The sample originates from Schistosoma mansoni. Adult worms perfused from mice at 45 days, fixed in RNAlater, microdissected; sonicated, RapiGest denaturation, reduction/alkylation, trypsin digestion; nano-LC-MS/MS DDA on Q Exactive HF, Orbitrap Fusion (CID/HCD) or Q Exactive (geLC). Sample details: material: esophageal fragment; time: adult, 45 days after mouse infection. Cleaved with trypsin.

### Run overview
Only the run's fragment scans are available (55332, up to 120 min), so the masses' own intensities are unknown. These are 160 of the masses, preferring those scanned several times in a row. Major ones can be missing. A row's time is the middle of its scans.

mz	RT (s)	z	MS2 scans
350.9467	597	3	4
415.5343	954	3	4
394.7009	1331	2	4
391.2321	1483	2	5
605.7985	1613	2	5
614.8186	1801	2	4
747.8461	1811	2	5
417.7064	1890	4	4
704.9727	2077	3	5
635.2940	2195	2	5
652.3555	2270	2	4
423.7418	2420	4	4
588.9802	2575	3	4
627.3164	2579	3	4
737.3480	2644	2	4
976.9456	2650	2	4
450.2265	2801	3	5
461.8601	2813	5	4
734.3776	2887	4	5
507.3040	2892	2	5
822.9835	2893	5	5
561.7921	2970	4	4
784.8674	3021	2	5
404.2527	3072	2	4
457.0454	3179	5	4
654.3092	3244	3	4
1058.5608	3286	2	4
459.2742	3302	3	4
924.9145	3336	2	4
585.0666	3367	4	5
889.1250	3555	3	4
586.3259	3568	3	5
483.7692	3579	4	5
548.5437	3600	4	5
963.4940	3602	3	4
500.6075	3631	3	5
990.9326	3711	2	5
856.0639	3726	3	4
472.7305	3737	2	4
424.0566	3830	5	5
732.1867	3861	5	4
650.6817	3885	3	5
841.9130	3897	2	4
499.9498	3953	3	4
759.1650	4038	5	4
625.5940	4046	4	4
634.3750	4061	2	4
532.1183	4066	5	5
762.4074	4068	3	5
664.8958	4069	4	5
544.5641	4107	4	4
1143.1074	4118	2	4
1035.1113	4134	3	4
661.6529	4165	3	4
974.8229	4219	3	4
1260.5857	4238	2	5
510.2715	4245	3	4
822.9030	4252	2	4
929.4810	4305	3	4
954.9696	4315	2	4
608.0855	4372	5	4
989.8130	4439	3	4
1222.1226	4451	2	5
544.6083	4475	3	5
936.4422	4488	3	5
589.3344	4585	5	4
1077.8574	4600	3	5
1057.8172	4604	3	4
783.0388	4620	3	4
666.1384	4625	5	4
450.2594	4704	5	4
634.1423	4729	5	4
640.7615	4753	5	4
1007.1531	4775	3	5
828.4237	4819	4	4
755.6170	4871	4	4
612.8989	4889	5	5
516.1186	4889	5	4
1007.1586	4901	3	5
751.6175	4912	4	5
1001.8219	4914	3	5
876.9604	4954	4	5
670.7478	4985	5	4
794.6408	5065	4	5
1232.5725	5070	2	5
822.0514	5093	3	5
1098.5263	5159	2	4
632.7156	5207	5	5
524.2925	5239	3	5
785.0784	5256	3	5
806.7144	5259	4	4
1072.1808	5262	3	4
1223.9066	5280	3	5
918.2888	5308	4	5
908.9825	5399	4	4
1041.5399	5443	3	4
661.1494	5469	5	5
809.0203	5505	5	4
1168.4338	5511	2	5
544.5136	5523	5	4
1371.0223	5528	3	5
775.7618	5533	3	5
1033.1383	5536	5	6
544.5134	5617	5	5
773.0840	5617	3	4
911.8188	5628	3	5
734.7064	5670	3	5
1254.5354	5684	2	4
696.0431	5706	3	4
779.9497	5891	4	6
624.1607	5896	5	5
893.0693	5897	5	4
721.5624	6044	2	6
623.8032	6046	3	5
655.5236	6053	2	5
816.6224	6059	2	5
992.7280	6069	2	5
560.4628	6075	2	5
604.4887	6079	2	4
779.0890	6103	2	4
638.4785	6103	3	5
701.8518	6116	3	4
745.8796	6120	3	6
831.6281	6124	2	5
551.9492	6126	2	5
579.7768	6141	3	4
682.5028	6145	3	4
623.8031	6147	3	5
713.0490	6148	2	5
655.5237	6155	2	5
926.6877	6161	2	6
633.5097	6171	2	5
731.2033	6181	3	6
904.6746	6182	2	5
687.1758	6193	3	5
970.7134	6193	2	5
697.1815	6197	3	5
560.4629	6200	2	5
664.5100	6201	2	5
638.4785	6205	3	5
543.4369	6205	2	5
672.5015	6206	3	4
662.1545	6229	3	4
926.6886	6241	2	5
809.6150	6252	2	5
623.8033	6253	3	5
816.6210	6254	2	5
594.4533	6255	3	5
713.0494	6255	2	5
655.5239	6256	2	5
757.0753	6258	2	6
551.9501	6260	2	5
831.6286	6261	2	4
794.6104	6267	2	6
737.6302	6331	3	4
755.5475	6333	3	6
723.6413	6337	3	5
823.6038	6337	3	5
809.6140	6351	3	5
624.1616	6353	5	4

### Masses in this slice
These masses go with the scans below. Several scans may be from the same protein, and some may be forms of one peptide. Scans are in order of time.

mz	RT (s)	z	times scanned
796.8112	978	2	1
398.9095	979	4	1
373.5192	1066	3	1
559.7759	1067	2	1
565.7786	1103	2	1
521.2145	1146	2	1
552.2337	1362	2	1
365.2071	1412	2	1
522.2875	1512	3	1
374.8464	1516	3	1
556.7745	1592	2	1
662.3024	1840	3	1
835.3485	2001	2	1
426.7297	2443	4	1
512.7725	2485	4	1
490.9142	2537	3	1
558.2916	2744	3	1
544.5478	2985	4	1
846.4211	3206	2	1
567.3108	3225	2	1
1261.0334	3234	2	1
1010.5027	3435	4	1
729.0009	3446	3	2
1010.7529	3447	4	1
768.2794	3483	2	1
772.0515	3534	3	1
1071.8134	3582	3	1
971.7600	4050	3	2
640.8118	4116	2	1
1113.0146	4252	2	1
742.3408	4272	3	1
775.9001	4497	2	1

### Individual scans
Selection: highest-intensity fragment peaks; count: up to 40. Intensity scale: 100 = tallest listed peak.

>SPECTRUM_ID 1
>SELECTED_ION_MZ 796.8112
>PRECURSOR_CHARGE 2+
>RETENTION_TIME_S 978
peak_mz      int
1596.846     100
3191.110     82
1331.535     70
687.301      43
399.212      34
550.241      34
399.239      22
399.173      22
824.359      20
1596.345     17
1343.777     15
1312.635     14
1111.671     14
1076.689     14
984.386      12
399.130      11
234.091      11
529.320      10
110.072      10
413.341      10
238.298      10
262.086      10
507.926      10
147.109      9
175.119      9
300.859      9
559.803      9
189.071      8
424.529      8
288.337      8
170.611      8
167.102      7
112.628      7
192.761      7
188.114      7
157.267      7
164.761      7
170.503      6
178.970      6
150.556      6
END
Interpreted peaks:
175.119 → y(1) +R
550.241 → y(5)
687.301 → y(6) +H
824.359 → y(7) +H
984.386 → y(8) +C[+57.0215]
1331.535 → y(11) +PSY
262.086 → b(2) +C[+57.0215]T
234.091 → a(2)
110.072 → H immonium
Call: C[+57.0215]TPSYC[+57.0215]HHGGTC[+57.0215]R, 99%
Source protein: Cell polarity protein (A0A5K4ELY6)

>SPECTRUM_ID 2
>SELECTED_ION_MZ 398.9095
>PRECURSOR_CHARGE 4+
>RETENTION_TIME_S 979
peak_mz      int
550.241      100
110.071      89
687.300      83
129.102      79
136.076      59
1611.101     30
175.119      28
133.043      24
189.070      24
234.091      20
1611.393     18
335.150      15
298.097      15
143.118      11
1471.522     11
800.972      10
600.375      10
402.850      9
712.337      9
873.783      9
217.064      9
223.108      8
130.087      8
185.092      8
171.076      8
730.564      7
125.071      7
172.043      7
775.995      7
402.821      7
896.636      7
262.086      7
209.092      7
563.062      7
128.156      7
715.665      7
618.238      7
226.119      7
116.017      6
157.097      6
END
The same neutral mass as scan 1, in a different charge state and at about the same time. Recurring here: scan 1's b(2), y(1), y(5) and y(6).
Interpreted peaks:
175.119 → y(1) +R
335.150 → y(2) +C[+57.0215]
550.241 → y(5) +GGT
687.300 → y(6) +H
262.086 → b(2) +C[+57.0215]T
133.043 → a(1)
234.091 → a(2)
157.097 → internal-PS-CO
185.092 → internal-PS
298.097 → internal-C[+57.0215]H
110.071 → H immonium
136.076 → Y immonium
Call: C[+57.0215]TPSYC[+57.0215]HHGGTC[+57.0215]R, 90%
Source protein: Cell polarity protein (A0A5K4ELY6)

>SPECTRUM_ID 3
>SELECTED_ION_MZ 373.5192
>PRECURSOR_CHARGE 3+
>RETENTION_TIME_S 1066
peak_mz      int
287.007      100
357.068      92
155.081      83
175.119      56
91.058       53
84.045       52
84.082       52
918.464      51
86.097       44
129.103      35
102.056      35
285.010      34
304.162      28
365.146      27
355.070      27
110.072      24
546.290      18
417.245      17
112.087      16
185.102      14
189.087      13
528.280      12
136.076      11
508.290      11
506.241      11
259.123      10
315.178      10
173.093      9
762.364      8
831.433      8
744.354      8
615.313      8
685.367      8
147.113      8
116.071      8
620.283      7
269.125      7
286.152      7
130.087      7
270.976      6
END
Interpreted peaks:
175.119 → y(1) +R
304.162 → y(2) +E
417.245 → y(3) +L
546.290 → y(4) +E
831.433 → y(6) +ER
918.464 → y(7) +S
286.152 → y(2)-H2O
528.280 → y(4)-H2O
685.367 → y(5)-NH3
102.056 → a(1)
173.093 → a(2)
84.045 → E-H2O immonium
86.097 → L/I immonium
112.087 → R-NH3 immonium
Call: EASERELER, 99%
Source protein: Arginine/serine-rich splicing factor, putative (G4LWC0)

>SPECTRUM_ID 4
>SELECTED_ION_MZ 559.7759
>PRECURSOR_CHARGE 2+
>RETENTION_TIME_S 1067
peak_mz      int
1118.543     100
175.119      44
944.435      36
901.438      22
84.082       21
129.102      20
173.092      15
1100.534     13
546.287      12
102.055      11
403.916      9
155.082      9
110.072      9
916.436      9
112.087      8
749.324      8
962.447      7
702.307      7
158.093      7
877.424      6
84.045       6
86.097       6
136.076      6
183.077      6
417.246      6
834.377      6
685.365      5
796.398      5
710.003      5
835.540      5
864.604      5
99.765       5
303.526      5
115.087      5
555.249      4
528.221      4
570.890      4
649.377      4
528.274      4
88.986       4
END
Same neutral mass as scan 3, at another charge and at about the same time. Recurring here: that scan's y(1), y(3) and y(4).
Interpreted peaks:
175.119 → y(1) +R
417.246 → y(3) +LE
546.287 → y(4) +E
702.307 → b(6)
944.435 → b(8) +LE
158.093 → y(1)-NH3
528.274 → y(4)-H2O
685.365 → y(5)-NH3
901.438 → y(7)-NH3
183.077 → b(2)-H2O
555.249 → b(5)-H2O
102.055 → a(1)
173.092 → a(2)
916.436 → a(8)
1118.543 → precursor
84.045 → E-H2O immonium
86.097 → L/I immonium
112.087 → R-NH3 immonium
Call: EASERELER, 90%
Source protein: Arginine/serine-rich splicing factor, putative (G4LWC0)

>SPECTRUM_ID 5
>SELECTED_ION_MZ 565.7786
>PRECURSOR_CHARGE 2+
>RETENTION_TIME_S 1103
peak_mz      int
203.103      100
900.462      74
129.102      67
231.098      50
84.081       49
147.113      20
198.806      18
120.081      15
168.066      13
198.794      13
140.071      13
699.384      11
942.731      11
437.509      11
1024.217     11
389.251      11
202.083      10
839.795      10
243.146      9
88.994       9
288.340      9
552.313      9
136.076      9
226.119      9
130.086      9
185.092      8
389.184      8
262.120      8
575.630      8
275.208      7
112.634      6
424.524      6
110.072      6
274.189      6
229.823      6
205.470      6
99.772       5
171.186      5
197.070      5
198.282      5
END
Interpreted peaks:
147.113 → y(1) +K
275.208 → y(2) +K
389.251 → y(3) +N
552.313 → y(4) +Y
699.384 → y(5) +F
900.462 → y(7) +SN
231.098 → b(2) +TE
129.102 → y(1)-H2O
130.086 → y(1)-NH3
203.103 → a(2)
202.083 → internal-SN
243.146 → internal-NK
262.120 → internal-NF
84.081 → K-NH3 immonium
120.081 → F immonium
136.076 → Y immonium
Call: TESNFYNKK, 99%
Source protein: Putative mitochondrial carrier (G4VHS7)

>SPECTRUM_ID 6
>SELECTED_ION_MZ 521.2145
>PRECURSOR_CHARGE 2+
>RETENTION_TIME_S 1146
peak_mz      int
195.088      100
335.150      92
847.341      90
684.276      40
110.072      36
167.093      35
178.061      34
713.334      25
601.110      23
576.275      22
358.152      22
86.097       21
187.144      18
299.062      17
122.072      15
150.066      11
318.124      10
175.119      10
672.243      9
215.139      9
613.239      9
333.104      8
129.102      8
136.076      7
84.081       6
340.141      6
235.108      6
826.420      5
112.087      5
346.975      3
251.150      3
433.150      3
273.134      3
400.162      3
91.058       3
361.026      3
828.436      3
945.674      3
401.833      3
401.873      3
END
Interpreted peaks:
175.119 → y(1) +R
335.150 → y(2) +C[+57.0215]
613.239 → y(4) +YD
684.276 → y(5) +A
847.341 → y(6) +Y
195.088 → b(2) +GH
358.152 → b(3) +Y
318.124 → y(2)-NH3
433.150 → y(3)-NH3
340.141 → b(3)-H2O
167.093 → a(2)
235.108 → internal-YA
110.072 → H immonium
112.087 → R-NH3 immonium
136.076 → Y immonium
Call: GHYAYDC[+57.0215]R, 99%
Source protein: Arginine/serine-rich splicing factor, putative (G4LWC0)

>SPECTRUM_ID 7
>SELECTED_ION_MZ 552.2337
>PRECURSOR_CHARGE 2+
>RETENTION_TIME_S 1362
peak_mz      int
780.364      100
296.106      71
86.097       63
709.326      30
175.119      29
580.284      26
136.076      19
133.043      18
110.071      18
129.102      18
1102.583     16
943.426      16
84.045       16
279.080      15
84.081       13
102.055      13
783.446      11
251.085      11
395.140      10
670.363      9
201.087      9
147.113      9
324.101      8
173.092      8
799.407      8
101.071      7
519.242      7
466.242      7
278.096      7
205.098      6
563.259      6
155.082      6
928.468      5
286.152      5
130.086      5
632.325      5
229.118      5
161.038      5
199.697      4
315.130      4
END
Interpreted peaks:
175.119 → y(1) +R
466.242 → y(3) +YQ
580.284 → y(4) +N
709.326 → y(5) +E
780.364 → y(6) +A
943.426 → y(7) +Y
324.101 → b(2) +C[+57.0215]Y
395.140 → b(3) +A
286.152 → y(2)-NH3
563.259 → y(4)-NH3
133.043 → a(1)
296.106 → a(2)
173.092 → internal-AE-CO
201.087 → internal-AE
315.130 → internal-AEN
84.045 → E-H2O immonium
101.071 → Q immonium
102.055 → E immonium
136.076 → Y immonium
Call: C[+57.0215]YAENYQR, 99%
Source protein: Cell polarity protein (A0A5K4ELY6)

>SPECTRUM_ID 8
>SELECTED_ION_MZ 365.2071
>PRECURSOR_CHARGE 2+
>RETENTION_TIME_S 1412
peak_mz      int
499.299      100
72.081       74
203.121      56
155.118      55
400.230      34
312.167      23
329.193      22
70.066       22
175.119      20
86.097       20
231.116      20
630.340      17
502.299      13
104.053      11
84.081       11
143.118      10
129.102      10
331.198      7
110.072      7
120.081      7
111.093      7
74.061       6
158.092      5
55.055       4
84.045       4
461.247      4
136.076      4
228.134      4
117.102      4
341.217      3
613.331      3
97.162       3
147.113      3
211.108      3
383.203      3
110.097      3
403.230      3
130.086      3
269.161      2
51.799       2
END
Interpreted peaks:
175.119 → y(1) +R
329.193 → y(3) +PG
400.230 → y(4) +A
499.299 → y(5) +V
630.340 → y(6) +M
231.116 → b(2) +VM
158.092 → y(1)-NH3
312.167 → y(3)-NH3
203.121 → a(2)
70.066 → P immonium
72.081 → V immonium
104.053 → M immonium
Call: VMVAPGR, 99%
Source protein: Cell polarity protein (A0A5K4ELY6)

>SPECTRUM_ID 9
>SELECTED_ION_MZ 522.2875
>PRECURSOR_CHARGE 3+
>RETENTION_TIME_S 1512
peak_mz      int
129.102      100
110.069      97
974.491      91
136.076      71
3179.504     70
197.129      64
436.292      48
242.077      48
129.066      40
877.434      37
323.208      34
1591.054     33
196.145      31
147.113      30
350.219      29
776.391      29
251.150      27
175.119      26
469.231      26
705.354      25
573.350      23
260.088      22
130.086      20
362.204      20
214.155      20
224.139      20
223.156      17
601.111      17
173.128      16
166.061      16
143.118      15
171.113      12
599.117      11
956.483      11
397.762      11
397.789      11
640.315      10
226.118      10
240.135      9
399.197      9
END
Interpreted peaks:
147.113 → y(1) +K
362.204 → y(3) +TN
705.354 → y(6) +SQQ
776.391 → y(7) +A
877.434 → y(8) +T
974.491 → y(9) +P
129.102 → y(1)-H2O
130.086 → y(1)-NH3
956.483 → y(9)-H2O
224.139 → b(2)-H2O
323.208 → b(3)-H2O
436.292 → b(4)-H2O
573.350 → b(5)-H2O
214.155 → a(2)
223.156 → internal-IH-CO
251.150 → internal-IH
350.219 → internal-VIH
Call: QIVIHPTASQQTNK, 90%
Source protein: Putative mitochondrial carrier (G4VHS7)

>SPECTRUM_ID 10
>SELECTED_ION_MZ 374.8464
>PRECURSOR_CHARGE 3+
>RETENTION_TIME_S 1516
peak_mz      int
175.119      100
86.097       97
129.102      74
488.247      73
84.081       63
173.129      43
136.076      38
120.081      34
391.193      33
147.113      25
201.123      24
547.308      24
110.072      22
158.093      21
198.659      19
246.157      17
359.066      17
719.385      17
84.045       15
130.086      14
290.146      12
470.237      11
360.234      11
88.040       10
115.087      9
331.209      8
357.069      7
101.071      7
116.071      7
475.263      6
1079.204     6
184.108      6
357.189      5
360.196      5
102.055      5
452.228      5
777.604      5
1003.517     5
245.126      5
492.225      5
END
Interpreted peaks:
175.119 → y(1) +R
290.146 → y(2) +D
391.193 → y(3) +T
488.247 → y(4) +P
158.093 → y(1)-NH3
470.237 → y(4)-H2O
84.081 → K-NH3 immonium
88.040 → D immonium
120.081 → F immonium
Call: M[+15.9949]KPFDPTDR, 99%
Source protein: Arginine/serine-rich splicing factor, putative (G4LWC0)

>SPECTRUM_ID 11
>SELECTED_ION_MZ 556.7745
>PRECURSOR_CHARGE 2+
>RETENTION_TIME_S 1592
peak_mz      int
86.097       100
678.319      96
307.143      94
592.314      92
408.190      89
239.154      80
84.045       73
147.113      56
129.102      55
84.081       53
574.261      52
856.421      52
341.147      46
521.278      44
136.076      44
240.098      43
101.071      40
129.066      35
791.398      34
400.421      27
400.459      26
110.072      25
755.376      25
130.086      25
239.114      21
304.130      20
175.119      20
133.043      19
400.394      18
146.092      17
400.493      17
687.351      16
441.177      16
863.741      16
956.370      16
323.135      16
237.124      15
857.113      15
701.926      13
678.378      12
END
Interpreted peaks:
147.113 → y(1) +K
307.143 → y(2) +C[+57.0215]
408.190 → y(3) +T
521.278 → y(4) +I
592.314 → y(5) +A
755.376 → y(6) +Y
856.421 → y(7) +T
129.102 → y(1)-H2O
130.086 → y(1)-NH3
239.114 → b(2)-H2O
240.098 → b(2)-NH3
341.147 → b(3)-NH3
574.261 → b(5)-H2O
687.351 → b(6)-H2O
101.071 → a(1)
84.045 → Q-NH3 immonium
84.081 → K-NH3 immonium
86.097 → L/I immonium
133.043 → C(cam) immonium
136.076 → Y immonium
Call: QQTYAITC[+57.0215]K, 99%
Source protein: Cell polarity protein (A0A5K4ELY6)

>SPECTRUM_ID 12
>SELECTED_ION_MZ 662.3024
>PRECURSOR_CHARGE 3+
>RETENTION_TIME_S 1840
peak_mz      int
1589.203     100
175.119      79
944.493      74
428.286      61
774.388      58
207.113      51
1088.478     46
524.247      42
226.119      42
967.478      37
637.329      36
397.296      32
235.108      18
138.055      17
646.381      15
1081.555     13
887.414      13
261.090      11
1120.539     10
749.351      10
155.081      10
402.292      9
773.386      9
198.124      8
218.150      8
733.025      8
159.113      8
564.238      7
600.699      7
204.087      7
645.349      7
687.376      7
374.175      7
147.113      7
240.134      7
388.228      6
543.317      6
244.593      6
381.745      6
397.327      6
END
Interpreted peaks:
175.119 → y(1) +R
524.247 → y(4) +GYE
637.329 → y(5) +I
774.388 → y(6) +H
944.493 → y(8) +GI
1081.555 → y(9) +H
Call: TGPQC[+57.0215]DSSAHGIHIGYER, 90%
Source protein: Cell polarity protein (A0A5K4ELY6)
Probable co-eluting peptide: AYSNDNDDPLAK (2+, m/z 661.80): y(1) 147.113, y(2) 218.150, b(2) 235.108, y(4) 428.286, y(5) 543.317, y(8) 887.414, y(10) 1088.478

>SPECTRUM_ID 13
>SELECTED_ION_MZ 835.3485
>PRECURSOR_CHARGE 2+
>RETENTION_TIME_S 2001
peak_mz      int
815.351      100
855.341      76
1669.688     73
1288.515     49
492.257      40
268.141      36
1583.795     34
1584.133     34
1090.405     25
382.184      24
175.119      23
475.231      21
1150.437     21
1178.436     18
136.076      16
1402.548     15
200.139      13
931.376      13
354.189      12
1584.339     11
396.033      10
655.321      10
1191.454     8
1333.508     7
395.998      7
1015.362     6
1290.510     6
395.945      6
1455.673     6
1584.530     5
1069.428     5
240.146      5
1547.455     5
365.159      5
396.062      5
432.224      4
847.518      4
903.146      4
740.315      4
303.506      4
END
Interpreted peaks:
175.119 → y(1) +R
492.257 → y(4) +PGY
655.321 → y(5) +Y
815.351 → y(6) +C[+57.0215]
1090.405 → y(8) +C[+57.0215]D
1191.454 → y(9) +T
1288.515 → y(10) +P
1402.548 → y(11) +N
268.141 → b(2) +[-17.0265]-QR
382.184 → b(3) +N
740.315 → b(6) +PTC[+57.0215]
855.341 → b(7) +D
1178.436 → b(9) +C[+57.0215]Y
475.231 → y(4)-NH3
365.159 → b(3)-NH3
240.146 → a(2)
354.189 → a(3)
1150.437 → a(9)
1669.688 → precursor
136.076 → Y immonium
Call: [-17.0265]-QRNPTC[+57.0215]DC[+57.0215]YPGYR, 99%
Source protein: Cell polarity protein (A0A5K4ELY6)

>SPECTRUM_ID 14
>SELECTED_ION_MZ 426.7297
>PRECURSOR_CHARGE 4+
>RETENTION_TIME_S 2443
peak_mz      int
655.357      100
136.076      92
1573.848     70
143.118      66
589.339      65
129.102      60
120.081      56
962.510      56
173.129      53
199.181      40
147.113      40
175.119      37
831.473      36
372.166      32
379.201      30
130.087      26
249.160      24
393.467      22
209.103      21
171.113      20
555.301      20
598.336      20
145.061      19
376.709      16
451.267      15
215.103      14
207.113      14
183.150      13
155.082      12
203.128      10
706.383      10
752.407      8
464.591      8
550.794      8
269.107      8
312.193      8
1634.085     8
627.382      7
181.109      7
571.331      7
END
Interpreted peaks:
147.113 → y(1) +K
379.201 → y(3) +TM
589.339 → y(5) +PI
831.473 → y(7) +NK
962.510 → y(8) +M
145.061 → b(2) +SG
129.102 → y(1)-H2O
130.087 → y(1)-NH3
571.331 → y(5)-H2O
312.193 → internal-PIT
372.166 → internal-YAH
136.076 → Y immonium
Call: SGLIYAHMNKPITMK, 90%
Source protein: Cell polarity protein (A0A5K4ELY6)

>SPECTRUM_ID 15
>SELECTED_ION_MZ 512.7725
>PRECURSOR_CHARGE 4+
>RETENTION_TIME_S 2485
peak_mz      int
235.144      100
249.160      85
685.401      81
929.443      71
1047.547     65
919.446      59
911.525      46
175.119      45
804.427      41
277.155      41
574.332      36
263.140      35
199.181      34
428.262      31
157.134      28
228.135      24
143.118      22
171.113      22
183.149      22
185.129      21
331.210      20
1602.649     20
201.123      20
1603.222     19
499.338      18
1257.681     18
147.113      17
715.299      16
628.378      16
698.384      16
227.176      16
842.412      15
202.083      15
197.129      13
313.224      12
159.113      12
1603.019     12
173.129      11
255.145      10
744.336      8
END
Interpreted peaks:
175.119 → y(1) +R
574.332 → y(5)
804.427 → y(7) +TE
919.446 → y(8) +D
1047.547 → y(9) +K
1257.681 → y(11) +PI
263.140 → b(2) +VY
235.144 → a(2)
202.083 → internal-GGS
228.135 → internal-LGG
Call: VYLGGSVDPIKDTEGKVDR, 90%
Source protein: Cell polarity protein (A0A5K4ELY6)

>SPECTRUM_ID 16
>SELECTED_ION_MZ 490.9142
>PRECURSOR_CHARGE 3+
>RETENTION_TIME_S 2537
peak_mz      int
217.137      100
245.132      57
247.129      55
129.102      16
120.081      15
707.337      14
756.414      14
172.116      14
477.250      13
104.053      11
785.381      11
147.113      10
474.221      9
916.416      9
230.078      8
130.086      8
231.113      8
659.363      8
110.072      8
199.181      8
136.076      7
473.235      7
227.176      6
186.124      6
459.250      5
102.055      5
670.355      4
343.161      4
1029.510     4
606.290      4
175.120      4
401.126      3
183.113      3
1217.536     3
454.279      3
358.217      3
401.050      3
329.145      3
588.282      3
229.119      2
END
Interpreted peaks:
147.113 → y(1) +K
454.279 → y(4) +GHI
670.355 → y(6) +SE
785.381 → y(7) +D
916.416 → y(8) +M
1029.510 → y(9) +L
229.119 → b(2) +LD
343.161 → b(3) +N
129.102 → y(1)-H2O
130.086 → y(1)-NH3
102.055 → E immonium
104.053 → M immonium
110.072 → H immonium
Call: LDNVLMDSEGHIK, 99%
Source protein: protein kinase C (A0A3Q0KJD6)

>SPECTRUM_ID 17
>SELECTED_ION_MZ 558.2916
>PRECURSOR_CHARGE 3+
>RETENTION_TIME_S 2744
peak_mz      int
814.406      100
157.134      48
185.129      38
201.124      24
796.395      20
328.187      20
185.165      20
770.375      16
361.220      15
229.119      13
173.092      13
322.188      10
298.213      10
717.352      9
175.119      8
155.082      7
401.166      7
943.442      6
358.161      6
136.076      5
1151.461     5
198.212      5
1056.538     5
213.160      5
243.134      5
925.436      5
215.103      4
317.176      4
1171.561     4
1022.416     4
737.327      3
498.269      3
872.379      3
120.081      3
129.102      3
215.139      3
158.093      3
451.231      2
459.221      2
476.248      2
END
Interpreted peaks: no ion series assigned
Call: not identified

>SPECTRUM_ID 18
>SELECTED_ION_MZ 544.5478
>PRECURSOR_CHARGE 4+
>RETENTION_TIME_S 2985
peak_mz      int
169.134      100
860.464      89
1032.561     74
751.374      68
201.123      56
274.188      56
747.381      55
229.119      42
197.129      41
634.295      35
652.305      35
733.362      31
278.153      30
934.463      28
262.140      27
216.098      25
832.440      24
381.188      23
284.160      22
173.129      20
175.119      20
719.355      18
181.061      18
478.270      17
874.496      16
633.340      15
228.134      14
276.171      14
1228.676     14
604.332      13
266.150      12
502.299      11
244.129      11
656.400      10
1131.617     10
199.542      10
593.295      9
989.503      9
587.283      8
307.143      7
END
Interpreted peaks:
262.140 → y(2) +DK
604.332 → y(5) +KVD
719.355 → y(6) +D
832.440 → y(7) +I
278.153 → y(7)³⁺
1032.561 → y(9) +SI
1131.617 → y(10) +V
1228.676 → y(11) +P
244.129 → b(3) +SGV
381.188 → b(4) +H
652.305 → b(7) +PSS
751.374 → b(8) +V
634.295 → b(7)-H2O
733.362 → b(8)-H2O
266.150 → internal-SVP-H2O
284.160 → internal-SVP
Call: SGVHPSSVPVPVSIIDKVDDK, 99%
Source protein: protein kinase C (A0A3Q0KJD6)

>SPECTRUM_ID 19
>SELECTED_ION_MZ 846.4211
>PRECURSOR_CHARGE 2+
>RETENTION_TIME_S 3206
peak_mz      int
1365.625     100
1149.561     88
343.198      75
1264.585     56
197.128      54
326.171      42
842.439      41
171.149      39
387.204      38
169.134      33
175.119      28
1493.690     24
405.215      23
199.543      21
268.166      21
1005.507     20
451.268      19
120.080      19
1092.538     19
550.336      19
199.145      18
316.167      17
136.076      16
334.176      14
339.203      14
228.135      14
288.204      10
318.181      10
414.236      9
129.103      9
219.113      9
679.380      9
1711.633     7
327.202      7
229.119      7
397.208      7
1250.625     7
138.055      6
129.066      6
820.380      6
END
Interpreted peaks:
175.119 → y(1) +R
288.204 → y(2) +L
451.268 → y(3) +Y
550.336 → y(4) +V
679.380 → y(5) +E
842.439 → y(6) +Y
1005.507 → y(7) +Y
1092.538 → y(8) +S
1149.561 → y(9) +G
1264.585 → y(10) +D
1365.625 → y(11) +T
1493.690 → y(12) +Q
199.145 → b(2) +VV
327.202 → b(3) +Q
171.149 → a(2)
228.135 → internal-VQ
229.119 → internal-EV
136.076 → Y immonium
Call: VVQTDGSYYEVYLR, 99%
Source protein: Cell polarity protein (A0A5K4ELY6)

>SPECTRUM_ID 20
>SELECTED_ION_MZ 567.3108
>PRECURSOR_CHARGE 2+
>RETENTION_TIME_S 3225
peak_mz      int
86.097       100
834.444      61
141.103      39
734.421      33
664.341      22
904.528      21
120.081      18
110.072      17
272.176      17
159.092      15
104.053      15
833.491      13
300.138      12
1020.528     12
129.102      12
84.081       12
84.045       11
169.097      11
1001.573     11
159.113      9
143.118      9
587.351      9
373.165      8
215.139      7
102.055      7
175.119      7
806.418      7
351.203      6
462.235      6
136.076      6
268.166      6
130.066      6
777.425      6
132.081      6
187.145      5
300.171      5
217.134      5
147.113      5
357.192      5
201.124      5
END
Interpreted peaks:
147.113 → y(1) +K
351.203 → y(3) +GF
664.341 → y(6) +GQQ
777.425 → y(7) +L
834.444 → y(8) +G
1020.528 → y(9) +W
300.171 → b(2) +IW
357.192 → b(3) +G
129.102 → y(1)-H2O
462.235 → y(4)-NH3
272.176 → a(2)
84.045 → Q-NH3 immonium
84.081 → K-NH3 immonium
86.097 → L/I immonium
120.081 → F immonium
159.092 → W immonium
Call: IWGLGQQGFK, 99%
Source protein: protein kinase C (A0A3Q0KJD6)

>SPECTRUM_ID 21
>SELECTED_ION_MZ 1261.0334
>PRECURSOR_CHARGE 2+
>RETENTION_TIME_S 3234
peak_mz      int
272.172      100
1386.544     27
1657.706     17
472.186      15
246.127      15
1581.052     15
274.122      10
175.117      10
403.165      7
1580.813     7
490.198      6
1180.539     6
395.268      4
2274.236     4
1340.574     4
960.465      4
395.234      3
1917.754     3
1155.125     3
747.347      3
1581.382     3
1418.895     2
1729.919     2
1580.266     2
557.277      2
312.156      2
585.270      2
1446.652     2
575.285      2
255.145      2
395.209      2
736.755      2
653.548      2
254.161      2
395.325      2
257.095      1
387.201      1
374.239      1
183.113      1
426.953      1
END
Interpreted peaks:
175.117 → y(1) +R
272.172 → y(2) +P
387.201 → y(3) +D
747.347 → y(6) +C[+57.0215]TV
960.465 → y(9) +GGV
1180.539 → y(11) +GY
1340.574 → y(12) +C[+57.0215]
1657.706 → y(15) +PGY
274.122 → b(2) +C[+57.0215]L
403.165 → b(3) +E
490.198 → b(4) +S
254.161 → y(2)-H2O
255.145 → y(2)-NH3
472.186 → b(4)-H2O
585.270 → b(5)-H2O
246.127 → a(2)
312.156 → internal-VDP
Call: C[+57.0215]LESIC[+57.0215]TPGYC[+57.0215]GYGGVC[+57.0215]TVDPR, 99%
Source protein: Cell polarity protein (A0A5K4ELY6)

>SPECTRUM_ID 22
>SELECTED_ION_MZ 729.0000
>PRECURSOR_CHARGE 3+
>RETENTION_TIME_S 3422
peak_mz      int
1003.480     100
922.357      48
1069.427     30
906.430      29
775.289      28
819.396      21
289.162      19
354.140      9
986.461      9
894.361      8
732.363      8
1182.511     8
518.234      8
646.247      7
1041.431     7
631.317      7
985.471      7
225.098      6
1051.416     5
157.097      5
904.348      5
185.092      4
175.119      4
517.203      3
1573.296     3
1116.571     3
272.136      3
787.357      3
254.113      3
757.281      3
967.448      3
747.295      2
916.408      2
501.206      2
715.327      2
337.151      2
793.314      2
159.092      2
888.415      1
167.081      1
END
Interpreted peaks:
175.119 → y(1) +R
289.162 → y(2) +N
518.234 → y(4) +ND
631.317 → y(5) +L
732.363 → y(6) +T
819.396 → y(7) +S
906.430 → y(8) +S
1003.480 → y(9) +P
1116.571 → y(10) +L
225.098 → b(2) +SH
354.140 → b(3) +E
517.203 → b(4) +Y
646.247 → b(5) +E
775.289 → b(6) +E
922.357 → b(7) +F
1069.427 → b(8) +F
1182.511 → b(9) +L
272.136 → y(2)-NH3
501.206 → y(4)-NH3
888.415 → y(8)-H2O
985.471 → y(9)-H2O
986.461 → y(9)-NH3
757.281 → b(6)-H2O
904.348 → b(7)-H2O
1051.416 → b(8)-H2O
747.295 → a(6)
894.361 → a(7)
1041.431 → a(8)
157.097 → internal-PS-CO
167.081 → internal-PS-H2O
185.092 → internal-PS
Call: SHEYEEFFLPSSTLNDNR, 99%
Source protein: Cell polarity protein (A0A5K4ELY6)

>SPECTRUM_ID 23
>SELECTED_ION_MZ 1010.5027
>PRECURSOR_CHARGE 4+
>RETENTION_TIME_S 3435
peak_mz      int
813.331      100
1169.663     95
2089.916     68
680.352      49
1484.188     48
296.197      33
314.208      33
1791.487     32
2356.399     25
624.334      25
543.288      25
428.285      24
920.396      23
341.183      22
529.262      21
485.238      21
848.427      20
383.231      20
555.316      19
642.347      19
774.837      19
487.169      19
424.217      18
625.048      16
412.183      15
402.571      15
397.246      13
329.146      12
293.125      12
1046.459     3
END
Interpreted peaks:
813.331 → y(7)
2089.916 → y(18)
1484.188 → y(26)²⁺
314.208 → b(3) +IVT
296.197 → b(3)-H2O
383.231 → b(4)-H2O
642.347 → b(7)-H2O
680.352 → internal-PGFQIH
Call: IVTSTGTVTIVPTPGFQIHPPRPQPEC[+57.0215]ISDYC[+57.0215]SNGGR, 60%; alternatively another sequence or form, 40%
Source protein: Cell polarity protein (A0A5K4ELY6), if the peptide is right

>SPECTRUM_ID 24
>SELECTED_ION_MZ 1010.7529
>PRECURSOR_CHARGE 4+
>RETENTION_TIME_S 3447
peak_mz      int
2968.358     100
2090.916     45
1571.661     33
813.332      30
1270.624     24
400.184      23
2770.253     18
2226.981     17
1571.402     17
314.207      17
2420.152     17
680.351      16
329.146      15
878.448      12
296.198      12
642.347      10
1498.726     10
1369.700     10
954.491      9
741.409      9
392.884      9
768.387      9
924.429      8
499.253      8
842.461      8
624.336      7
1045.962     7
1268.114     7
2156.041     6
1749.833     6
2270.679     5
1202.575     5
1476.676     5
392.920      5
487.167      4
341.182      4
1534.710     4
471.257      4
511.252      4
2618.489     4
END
Interpreted peaks:
813.332 → y(7)
2090.916 → y(18)
1045.962 → y(18)²⁺
2770.253 → y(24)
2968.358 → y(26) +PT
314.207 → b(3) +IVT
296.198 → b(3)-H2O
642.347 → b(7)-H2O
741.409 → b(8)-H2O
842.461 → b(9)-H2O
680.351 → internal-PGFQIH
Call: IVTSTGTVTIVPTPGFQIHPPRPQ[+0.9840]PEC[+57.0215]ISDYC[+57.0215]SNGGR, 45%; alternatively another sequence or form, 55%
Source protein: Cell polarity protein (A0A5K4ELY6), if the peptide is right

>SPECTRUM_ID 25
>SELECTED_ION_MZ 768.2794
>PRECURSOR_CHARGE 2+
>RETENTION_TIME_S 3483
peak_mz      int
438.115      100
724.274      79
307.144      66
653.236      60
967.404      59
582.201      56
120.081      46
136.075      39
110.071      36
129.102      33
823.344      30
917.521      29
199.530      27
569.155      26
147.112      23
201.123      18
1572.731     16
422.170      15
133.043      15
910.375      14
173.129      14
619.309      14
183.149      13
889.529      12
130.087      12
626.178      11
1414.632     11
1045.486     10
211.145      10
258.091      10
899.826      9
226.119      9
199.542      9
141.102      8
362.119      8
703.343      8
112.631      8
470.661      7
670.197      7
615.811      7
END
Interpreted peaks:
147.112 → y(1) +K
307.144 → y(2) +C[+57.0215]
422.170 → y(3) +D
582.201 → y(4) +C[+57.0215]
653.236 → y(5) +A
724.274 → y(6) +A
823.344 → y(7) +V
910.375 → y(8) +S
967.404 → y(9) +G
438.115 → b(3) +C[+39.9949]YM
569.155 → b(4) +M
626.178 → b(5) +G
129.102 → y(1)-H2O
130.087 → y(1)-NH3
133.043 → C(cam) immonium
136.075 → Y immonium
Call: C[+39.9949]YMMGSVAAC[+57.0215]DC[+57.0215]K, 70%; alternatively another sequence or form, 30%
Source protein: Cell polarity protein (A0A5K4ELY6), if the peptide is right

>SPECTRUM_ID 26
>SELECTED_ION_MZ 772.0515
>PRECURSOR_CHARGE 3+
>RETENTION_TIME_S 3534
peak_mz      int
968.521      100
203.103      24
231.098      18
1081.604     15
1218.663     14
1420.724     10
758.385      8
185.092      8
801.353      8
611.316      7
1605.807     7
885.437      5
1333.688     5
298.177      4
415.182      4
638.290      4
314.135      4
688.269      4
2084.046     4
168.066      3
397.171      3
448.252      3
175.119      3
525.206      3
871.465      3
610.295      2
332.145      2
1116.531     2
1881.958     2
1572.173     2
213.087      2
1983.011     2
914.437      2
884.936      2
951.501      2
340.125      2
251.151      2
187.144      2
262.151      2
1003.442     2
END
Interpreted peaks:
175.119 → y(1) +R
262.151 → y(2) +S
448.252 → y(4) +SV
611.316 → y(5) +Y
758.385 → y(6) +F
871.465 → y(7) +L
968.521 → y(8) +P
1081.604 → y(9) +L
1218.663 → y(10) +H
1333.688 → y(11) +D
1420.724 → y(12) +S
1605.807 → y(14) +GQ
884.936 → y(15)²⁺ +Y
1881.958 → y(16) +L
1983.011 → y(17) +T
2084.046 → y(18) +T
231.098 → b(2) +TE
332.145 → b(3) +T
951.501 → y(8)-NH3
213.087 → b(2)-H2O
314.135 → b(3)-H2O
415.182 → b(4)-H2O
203.103 → a(2)
251.151 → internal-HL
340.125 → internal-SDH
Call: TETTLYGQSDHLPLFYSVSR, 99%
Source protein: Cell polarity protein (A0A5K4ELY6)

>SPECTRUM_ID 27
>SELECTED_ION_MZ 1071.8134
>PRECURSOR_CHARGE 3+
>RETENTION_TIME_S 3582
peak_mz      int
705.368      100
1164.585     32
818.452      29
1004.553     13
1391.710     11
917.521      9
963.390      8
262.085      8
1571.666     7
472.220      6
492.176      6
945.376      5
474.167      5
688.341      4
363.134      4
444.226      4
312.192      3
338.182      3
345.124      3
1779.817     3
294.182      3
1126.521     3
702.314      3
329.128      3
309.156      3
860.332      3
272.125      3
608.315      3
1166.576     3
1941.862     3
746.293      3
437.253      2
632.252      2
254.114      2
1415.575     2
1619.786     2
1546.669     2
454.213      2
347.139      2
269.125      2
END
Interpreted peaks:
338.182 → y(2) +YR
437.253 → y(3) +V
608.315 → y(5) +GN
705.368 → y(6) +P
818.452 → y(7) +L
917.521 → y(8) +V
1004.553 → y(9) +S
1164.585 → y(10) +C[+57.0215]
1391.710 → y(13) +GGI
1619.786 → y(15) +NN
1779.817 → y(16) +C[+57.0215]
262.085 → b(2) +TC[+57.0215]
363.134 → b(3) +T
492.176 → b(4) +E
702.314 → b(6) +PI
963.390 → b(8) +TC[+57.0215]
688.341 → y(6)-NH3
345.124 → b(3)-H2O
474.167 → b(4)-H2O
945.376 → b(8)-H2O
269.125 → internal-PGN
294.182 → internal-PIT-H2O
309.156 → internal-PPN
312.192 → internal-PIT
329.128 → internal-C[+57.0215]SV-H2O
347.139 → internal-C[+57.0215]SV
472.220 → internal-PITC[+57.0215]
632.252 → internal-PPNYC[+57.0215]
746.293 → internal-PPNYC[+57.0215]N
Call: TC[+57.0215]TEPITC[+57.0215]PPNYC[+57.0215]NNGGIC[+57.0215]SVLPGNVYR, 99%
Source protein: Cell polarity protein (A0A5K4ELY6)

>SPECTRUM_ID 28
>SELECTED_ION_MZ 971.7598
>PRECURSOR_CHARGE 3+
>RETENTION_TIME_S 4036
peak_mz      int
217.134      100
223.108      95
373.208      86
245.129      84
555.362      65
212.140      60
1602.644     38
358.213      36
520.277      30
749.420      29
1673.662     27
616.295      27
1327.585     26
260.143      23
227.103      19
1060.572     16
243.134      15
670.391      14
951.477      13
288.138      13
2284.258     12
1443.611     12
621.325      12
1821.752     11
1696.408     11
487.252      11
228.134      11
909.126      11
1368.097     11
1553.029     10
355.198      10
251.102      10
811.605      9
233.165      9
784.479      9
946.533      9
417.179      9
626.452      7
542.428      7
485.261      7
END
Interpreted peaks:
373.208 → y(3) +PEK
520.277 → y(4) +F
621.325 → y(5) +T
749.420 → y(6) +K
951.477 → y(8) +SD
1327.585 → y(11) +C[+57.0215]SE
1602.644 → y(13) +C[+57.0215]D
251.102 → b(2) +SY
355.198 → y(3)-H2O
223.108 → a(2)
358.213 → internal-PFL
485.261 → internal-LEEL
487.252 → internal-PFLE
616.295 → internal-PFLEE
Call: SYPFLEELNFAC[+57.0215]DC[+57.0215]SESDKTFPEK, 90%
Source protein: Cell polarity protein (A0A5K4ELY6)

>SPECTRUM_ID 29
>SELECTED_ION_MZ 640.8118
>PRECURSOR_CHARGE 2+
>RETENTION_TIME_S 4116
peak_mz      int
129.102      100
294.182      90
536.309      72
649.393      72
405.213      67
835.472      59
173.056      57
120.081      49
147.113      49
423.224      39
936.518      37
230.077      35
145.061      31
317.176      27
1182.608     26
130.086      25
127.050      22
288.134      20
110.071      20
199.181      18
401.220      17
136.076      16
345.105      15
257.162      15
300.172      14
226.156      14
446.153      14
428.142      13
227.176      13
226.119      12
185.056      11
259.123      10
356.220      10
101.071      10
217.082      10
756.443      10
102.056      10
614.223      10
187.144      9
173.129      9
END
Interpreted peaks:
147.113 → y(1) +K
294.182 → y(2) +F
423.224 → y(3) +E
536.309 → y(4) +I
649.393 → y(5) +L
835.472 → y(6) +W
936.518 → y(7) +T
173.056 → b(2) +N[+0.9840]G
230.077 → b(3) +G
345.105 → b(4) +D
446.153 → b(5) +T
129.102 → y(1)-H2O
130.086 → y(1)-NH3
405.213 → y(3)-H2O
428.142 → b(5)-H2O
614.223 → b(6)-H2O
145.061 → a(2)
199.181 → internal-LI-CO
217.082 → internal-DT
227.176 → internal-LI
288.134 → internal-TW
300.172 → internal-WL
356.220 → internal-LIE
401.220 → internal-TWL
102.056 → E immonium
120.081 → F immonium
Call: N[+0.9840]GGDTWLIEFK, 99%
Source protein: Cell polarity protein (A0A5K4ELY6)

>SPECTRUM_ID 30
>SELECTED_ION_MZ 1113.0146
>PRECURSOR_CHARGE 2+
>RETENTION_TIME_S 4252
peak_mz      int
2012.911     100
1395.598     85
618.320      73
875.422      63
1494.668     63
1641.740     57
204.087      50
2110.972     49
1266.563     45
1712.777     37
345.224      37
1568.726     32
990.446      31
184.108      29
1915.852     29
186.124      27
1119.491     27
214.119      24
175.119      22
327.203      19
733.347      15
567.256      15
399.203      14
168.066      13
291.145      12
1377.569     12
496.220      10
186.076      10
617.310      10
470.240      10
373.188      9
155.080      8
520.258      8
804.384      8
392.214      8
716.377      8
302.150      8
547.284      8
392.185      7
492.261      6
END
Interpreted peaks:
175.119 → y(1) +R
345.224 → y(3) +AV
547.284 → y(5) +SD
618.320 → y(6) +A
733.347 → y(7) +D
804.384 → y(8) +A
875.422 → y(9) +A
990.446 → y(10) +D
1119.491 → y(11) +E
1266.563 → y(12) +F
1395.598 → y(13) +E
1494.668 → y(14) +V
1641.740 → y(15) +F
1712.777 → y(16) +A
2110.972 → y(20)
291.145 → b(3)-H2O
496.220 → b(5)-NH3
567.256 → b(6)-NH3
184.108 → a(2)
155.080 → internal-PG
302.150 → internal-PGF
373.188 → internal-PGFA
399.203 → internal-PPGF
470.240 → internal-PPGFA
520.258 → internal-PGFAF
617.310 → internal-PPGFAF
Call: NPPGFAFVEFEDAADASDAVR, 99%
Source protein: Arginine/serine-rich splicing factor, putative (G4LWC0)

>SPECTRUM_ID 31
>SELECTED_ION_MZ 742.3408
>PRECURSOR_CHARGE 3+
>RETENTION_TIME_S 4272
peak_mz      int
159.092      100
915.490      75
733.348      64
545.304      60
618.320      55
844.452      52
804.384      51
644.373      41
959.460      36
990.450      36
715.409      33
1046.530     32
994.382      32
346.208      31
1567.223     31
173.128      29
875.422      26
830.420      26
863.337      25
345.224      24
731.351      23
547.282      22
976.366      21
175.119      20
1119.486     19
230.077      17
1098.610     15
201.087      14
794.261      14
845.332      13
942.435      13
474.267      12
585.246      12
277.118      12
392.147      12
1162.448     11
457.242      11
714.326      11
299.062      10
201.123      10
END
Same neutral mass as scan 30, at another charge and at about the same time. Recurring here: that scan's y(3), y(5), y(6), y(7), y(8), y(9), y(10) and y(11).
Interpreted peaks:
175.119 → y(1) +R
345.224 → y(3) +AV
547.282 → y(5) +SD
618.320 → y(6) +A
733.348 → y(7) +D
804.384 → y(8) +A
875.422 → y(9) +A
990.450 → y(10) +D
1119.486 → y(11) +E
731.351 → b(7)
830.420 → b(8) +V
959.460 → b(9) +E
714.326 → b(7)-NH3
942.435 → b(9)-NH3
392.147 → internal-FED
Call: NPPGFAFVEFEDAADASDAVR, 99%
Source protein: Arginine/serine-rich splicing factor, putative (G4LWC0)

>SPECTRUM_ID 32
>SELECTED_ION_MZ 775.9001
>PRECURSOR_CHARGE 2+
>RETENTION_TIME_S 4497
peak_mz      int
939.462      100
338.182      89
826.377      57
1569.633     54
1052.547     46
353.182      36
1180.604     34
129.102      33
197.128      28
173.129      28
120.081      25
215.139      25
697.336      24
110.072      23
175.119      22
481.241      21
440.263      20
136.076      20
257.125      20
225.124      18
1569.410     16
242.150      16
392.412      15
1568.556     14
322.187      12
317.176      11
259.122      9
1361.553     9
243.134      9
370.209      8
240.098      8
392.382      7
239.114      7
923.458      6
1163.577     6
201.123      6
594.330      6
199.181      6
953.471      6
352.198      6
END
Interpreted peaks:
175.119 → y(1) +R
338.182 → y(2) +Y
697.336 → y(5) +MLD
826.377 → y(6) +E
939.462 → y(7) +I
1052.547 → y(8) +L
1180.604 → y(9) +Q
243.134 → b(2) +EI
1163.577 → y(9)-NH3
225.124 → b(2)-H2O
353.182 → b(3)-H2O
481.241 → b(4)-H2O
594.330 → b(5)-H2O
215.139 → a(2)
242.150 → internal-IQ
257.125 → internal-QQ
370.209 → internal-IQQ
136.076 → Y immonium
Call: EIQQLIEMLDYR, 99%
Source protein: Bcl2-associated athanogene, putative (G4LUU3)

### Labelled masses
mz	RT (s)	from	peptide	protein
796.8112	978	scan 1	C[+57.0215]TPSYC[+57.0215]HHGGTC[+57.0215]R	Cell polarity protein (A0A5K4ELY6)
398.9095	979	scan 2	C[+57.0215]TPSYC[+57.0215]HHGGTC[+57.0215]R	Cell polarity protein (A0A5K4ELY6)
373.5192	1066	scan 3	EASERELER	Arginine/serine-rich splicing factor, putative (G4LWC0)
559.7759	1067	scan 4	EASERELER	Arginine/serine-rich splicing factor, putative (G4LWC0)
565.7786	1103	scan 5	TESNFYNKK	Putative mitochondrial carrier (G4VHS7)
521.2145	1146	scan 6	GHYAYDC[+57.0215]R	Arginine/serine-rich splicing factor, putative (G4LWC0)
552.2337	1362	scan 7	C[+57.0215]YAENYQR	Cell polarity protein (A0A5K4ELY6)
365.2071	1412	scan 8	VMVAPGR	Cell polarity protein (A0A5K4ELY6)
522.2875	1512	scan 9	QIVIHPTASQQTNK	Putative mitochondrial carrier (G4VHS7)
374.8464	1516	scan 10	M[+15.9949]KPFDPTDR	Arginine/serine-rich splicing factor, putative (G4LWC0)
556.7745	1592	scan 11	QQTYAITC[+57.0215]K	Cell polarity protein (A0A5K4ELY6)
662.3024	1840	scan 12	TGPQC[+57.0215]DSSAHGIHIGYER	Cell polarity protein (A0A5K4ELY6)
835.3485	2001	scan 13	[-17.0265]-QRNPTC[+57.0215]DC[+57.0215]YPGYR	Cell polarity protein (A0A5K4ELY6)
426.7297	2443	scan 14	SGLIYAHMNKPITMK	Cell polarity protein (A0A5K4ELY6)
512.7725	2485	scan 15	VYLGGSVDPIKDTEGKVDR	Cell polarity protein (A0A5K4ELY6)
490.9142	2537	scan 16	LDNVLMDSEGHIK	protein kinase C (A0A3Q0KJD6)
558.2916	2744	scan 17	unlabelled	-
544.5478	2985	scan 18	SGVHPSSVPVPVSIIDKVDDK	protein kinase C (A0A3Q0KJD6)
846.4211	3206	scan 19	VVQTDGSYYEVYLR	Cell polarity protein (A0A5K4ELY6)
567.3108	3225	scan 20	IWGLGQQGFK	protein kinase C (A0A3Q0KJD6)
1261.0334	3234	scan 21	C[+57.0215]LESIC[+57.0215]TPGYC[+57.0215]GYGGVC[+57.0215]TVDPR	Cell polarity protein (A0A5K4ELY6)
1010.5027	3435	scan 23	IVTSTGTVTIVPTPGFQIHPPRPQPEC[+57.0215]ISDYC[+57.0215]SNGGR (uncertain)	Cell polarity protein (A0A5K4ELY6), if the peptide is right
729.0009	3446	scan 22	SHEYEEFFLPSSTLNDNR	Cell polarity protein (A0A5K4ELY6)
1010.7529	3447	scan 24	IVTSTGTVTIVPTPGFQIHPPRPQ[+0.9840]PEC[+57.0215]ISDYC[+57.0215]SNGGR (only a guess)	Cell polarity protein (A0A5K4ELY6), if the peptide is right
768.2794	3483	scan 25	C[+39.9949]YMMGSVAAC[+57.0215]DC[+57.0215]K (uncertain)	Cell polarity protein (A0A5K4ELY6), if the peptide is right
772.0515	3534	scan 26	TETTLYGQSDHLPLFYSVSR	Cell polarity protein (A0A5K4ELY6)
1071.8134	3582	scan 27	TC[+57.0215]TEPITC[+57.0215]PPNYC[+57.0215]NNGGIC[+57.0215]SVLPGNVYR	Cell polarity protein (A0A5K4ELY6)
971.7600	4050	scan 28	SYPFLEELNFAC[+57.0215]DC[+57.0215]SESDKTFPEK	Cell polarity protein (A0A5K4ELY6)
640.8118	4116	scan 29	N[+0.9840]GGDTWLIEFK	Cell polarity protein (A0A5K4ELY6)
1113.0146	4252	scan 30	NPPGFAFVEFEDAADASDAVR	Arginine/serine-rich splicing factor, putative (G4LWC0)
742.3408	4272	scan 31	NPPGFAFVEFEDAADASDAVR	Arginine/serine-rich splicing factor, putative (G4LWC0)
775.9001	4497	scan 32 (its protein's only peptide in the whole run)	EIQQLIEMLDYR	Bcl2-associated athanogene, putative (G4LUU3) (rests on one peptide)

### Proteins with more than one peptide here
- Scans 1, 2, 7, 8, 11, 12, 13, 14, 15, 19, 21, 22, 26, 27, 28 and 29: 15 peptides of Cell polarity protein (A0A5K4ELY6). These scans cover residues 515-533, 811-834, 883-902, 929-946, 1061-1095, 1278-1290, 1388-1409, 1485-1497, 1613-1640, 1649-1666, 1851-1858, 1921-1934 and 2040-2046 of its 2704 residues. Scans 23, 24 and 25 may belong here too.
- Scans 3, 4, 6, 10, 30 and 31: 4 peptides of Arginine/serine-rich splicing factor, putative (G4LWC0). These scans cover residues 20-28, 44-64, 112-120 and 128-135 of its 171 residues.
- Scans 5 and 9: 2 peptides of Putative mitochondrial carrier (G4VHS7). These scans cover residues 128-150 of its 343 residues.
- Scans 16, 18 and 20: 3 peptides of protein kinase C (A0A3Q0KJD6). These scans cover residues 126-135, 265-285 and 439-451 of its 654 residues.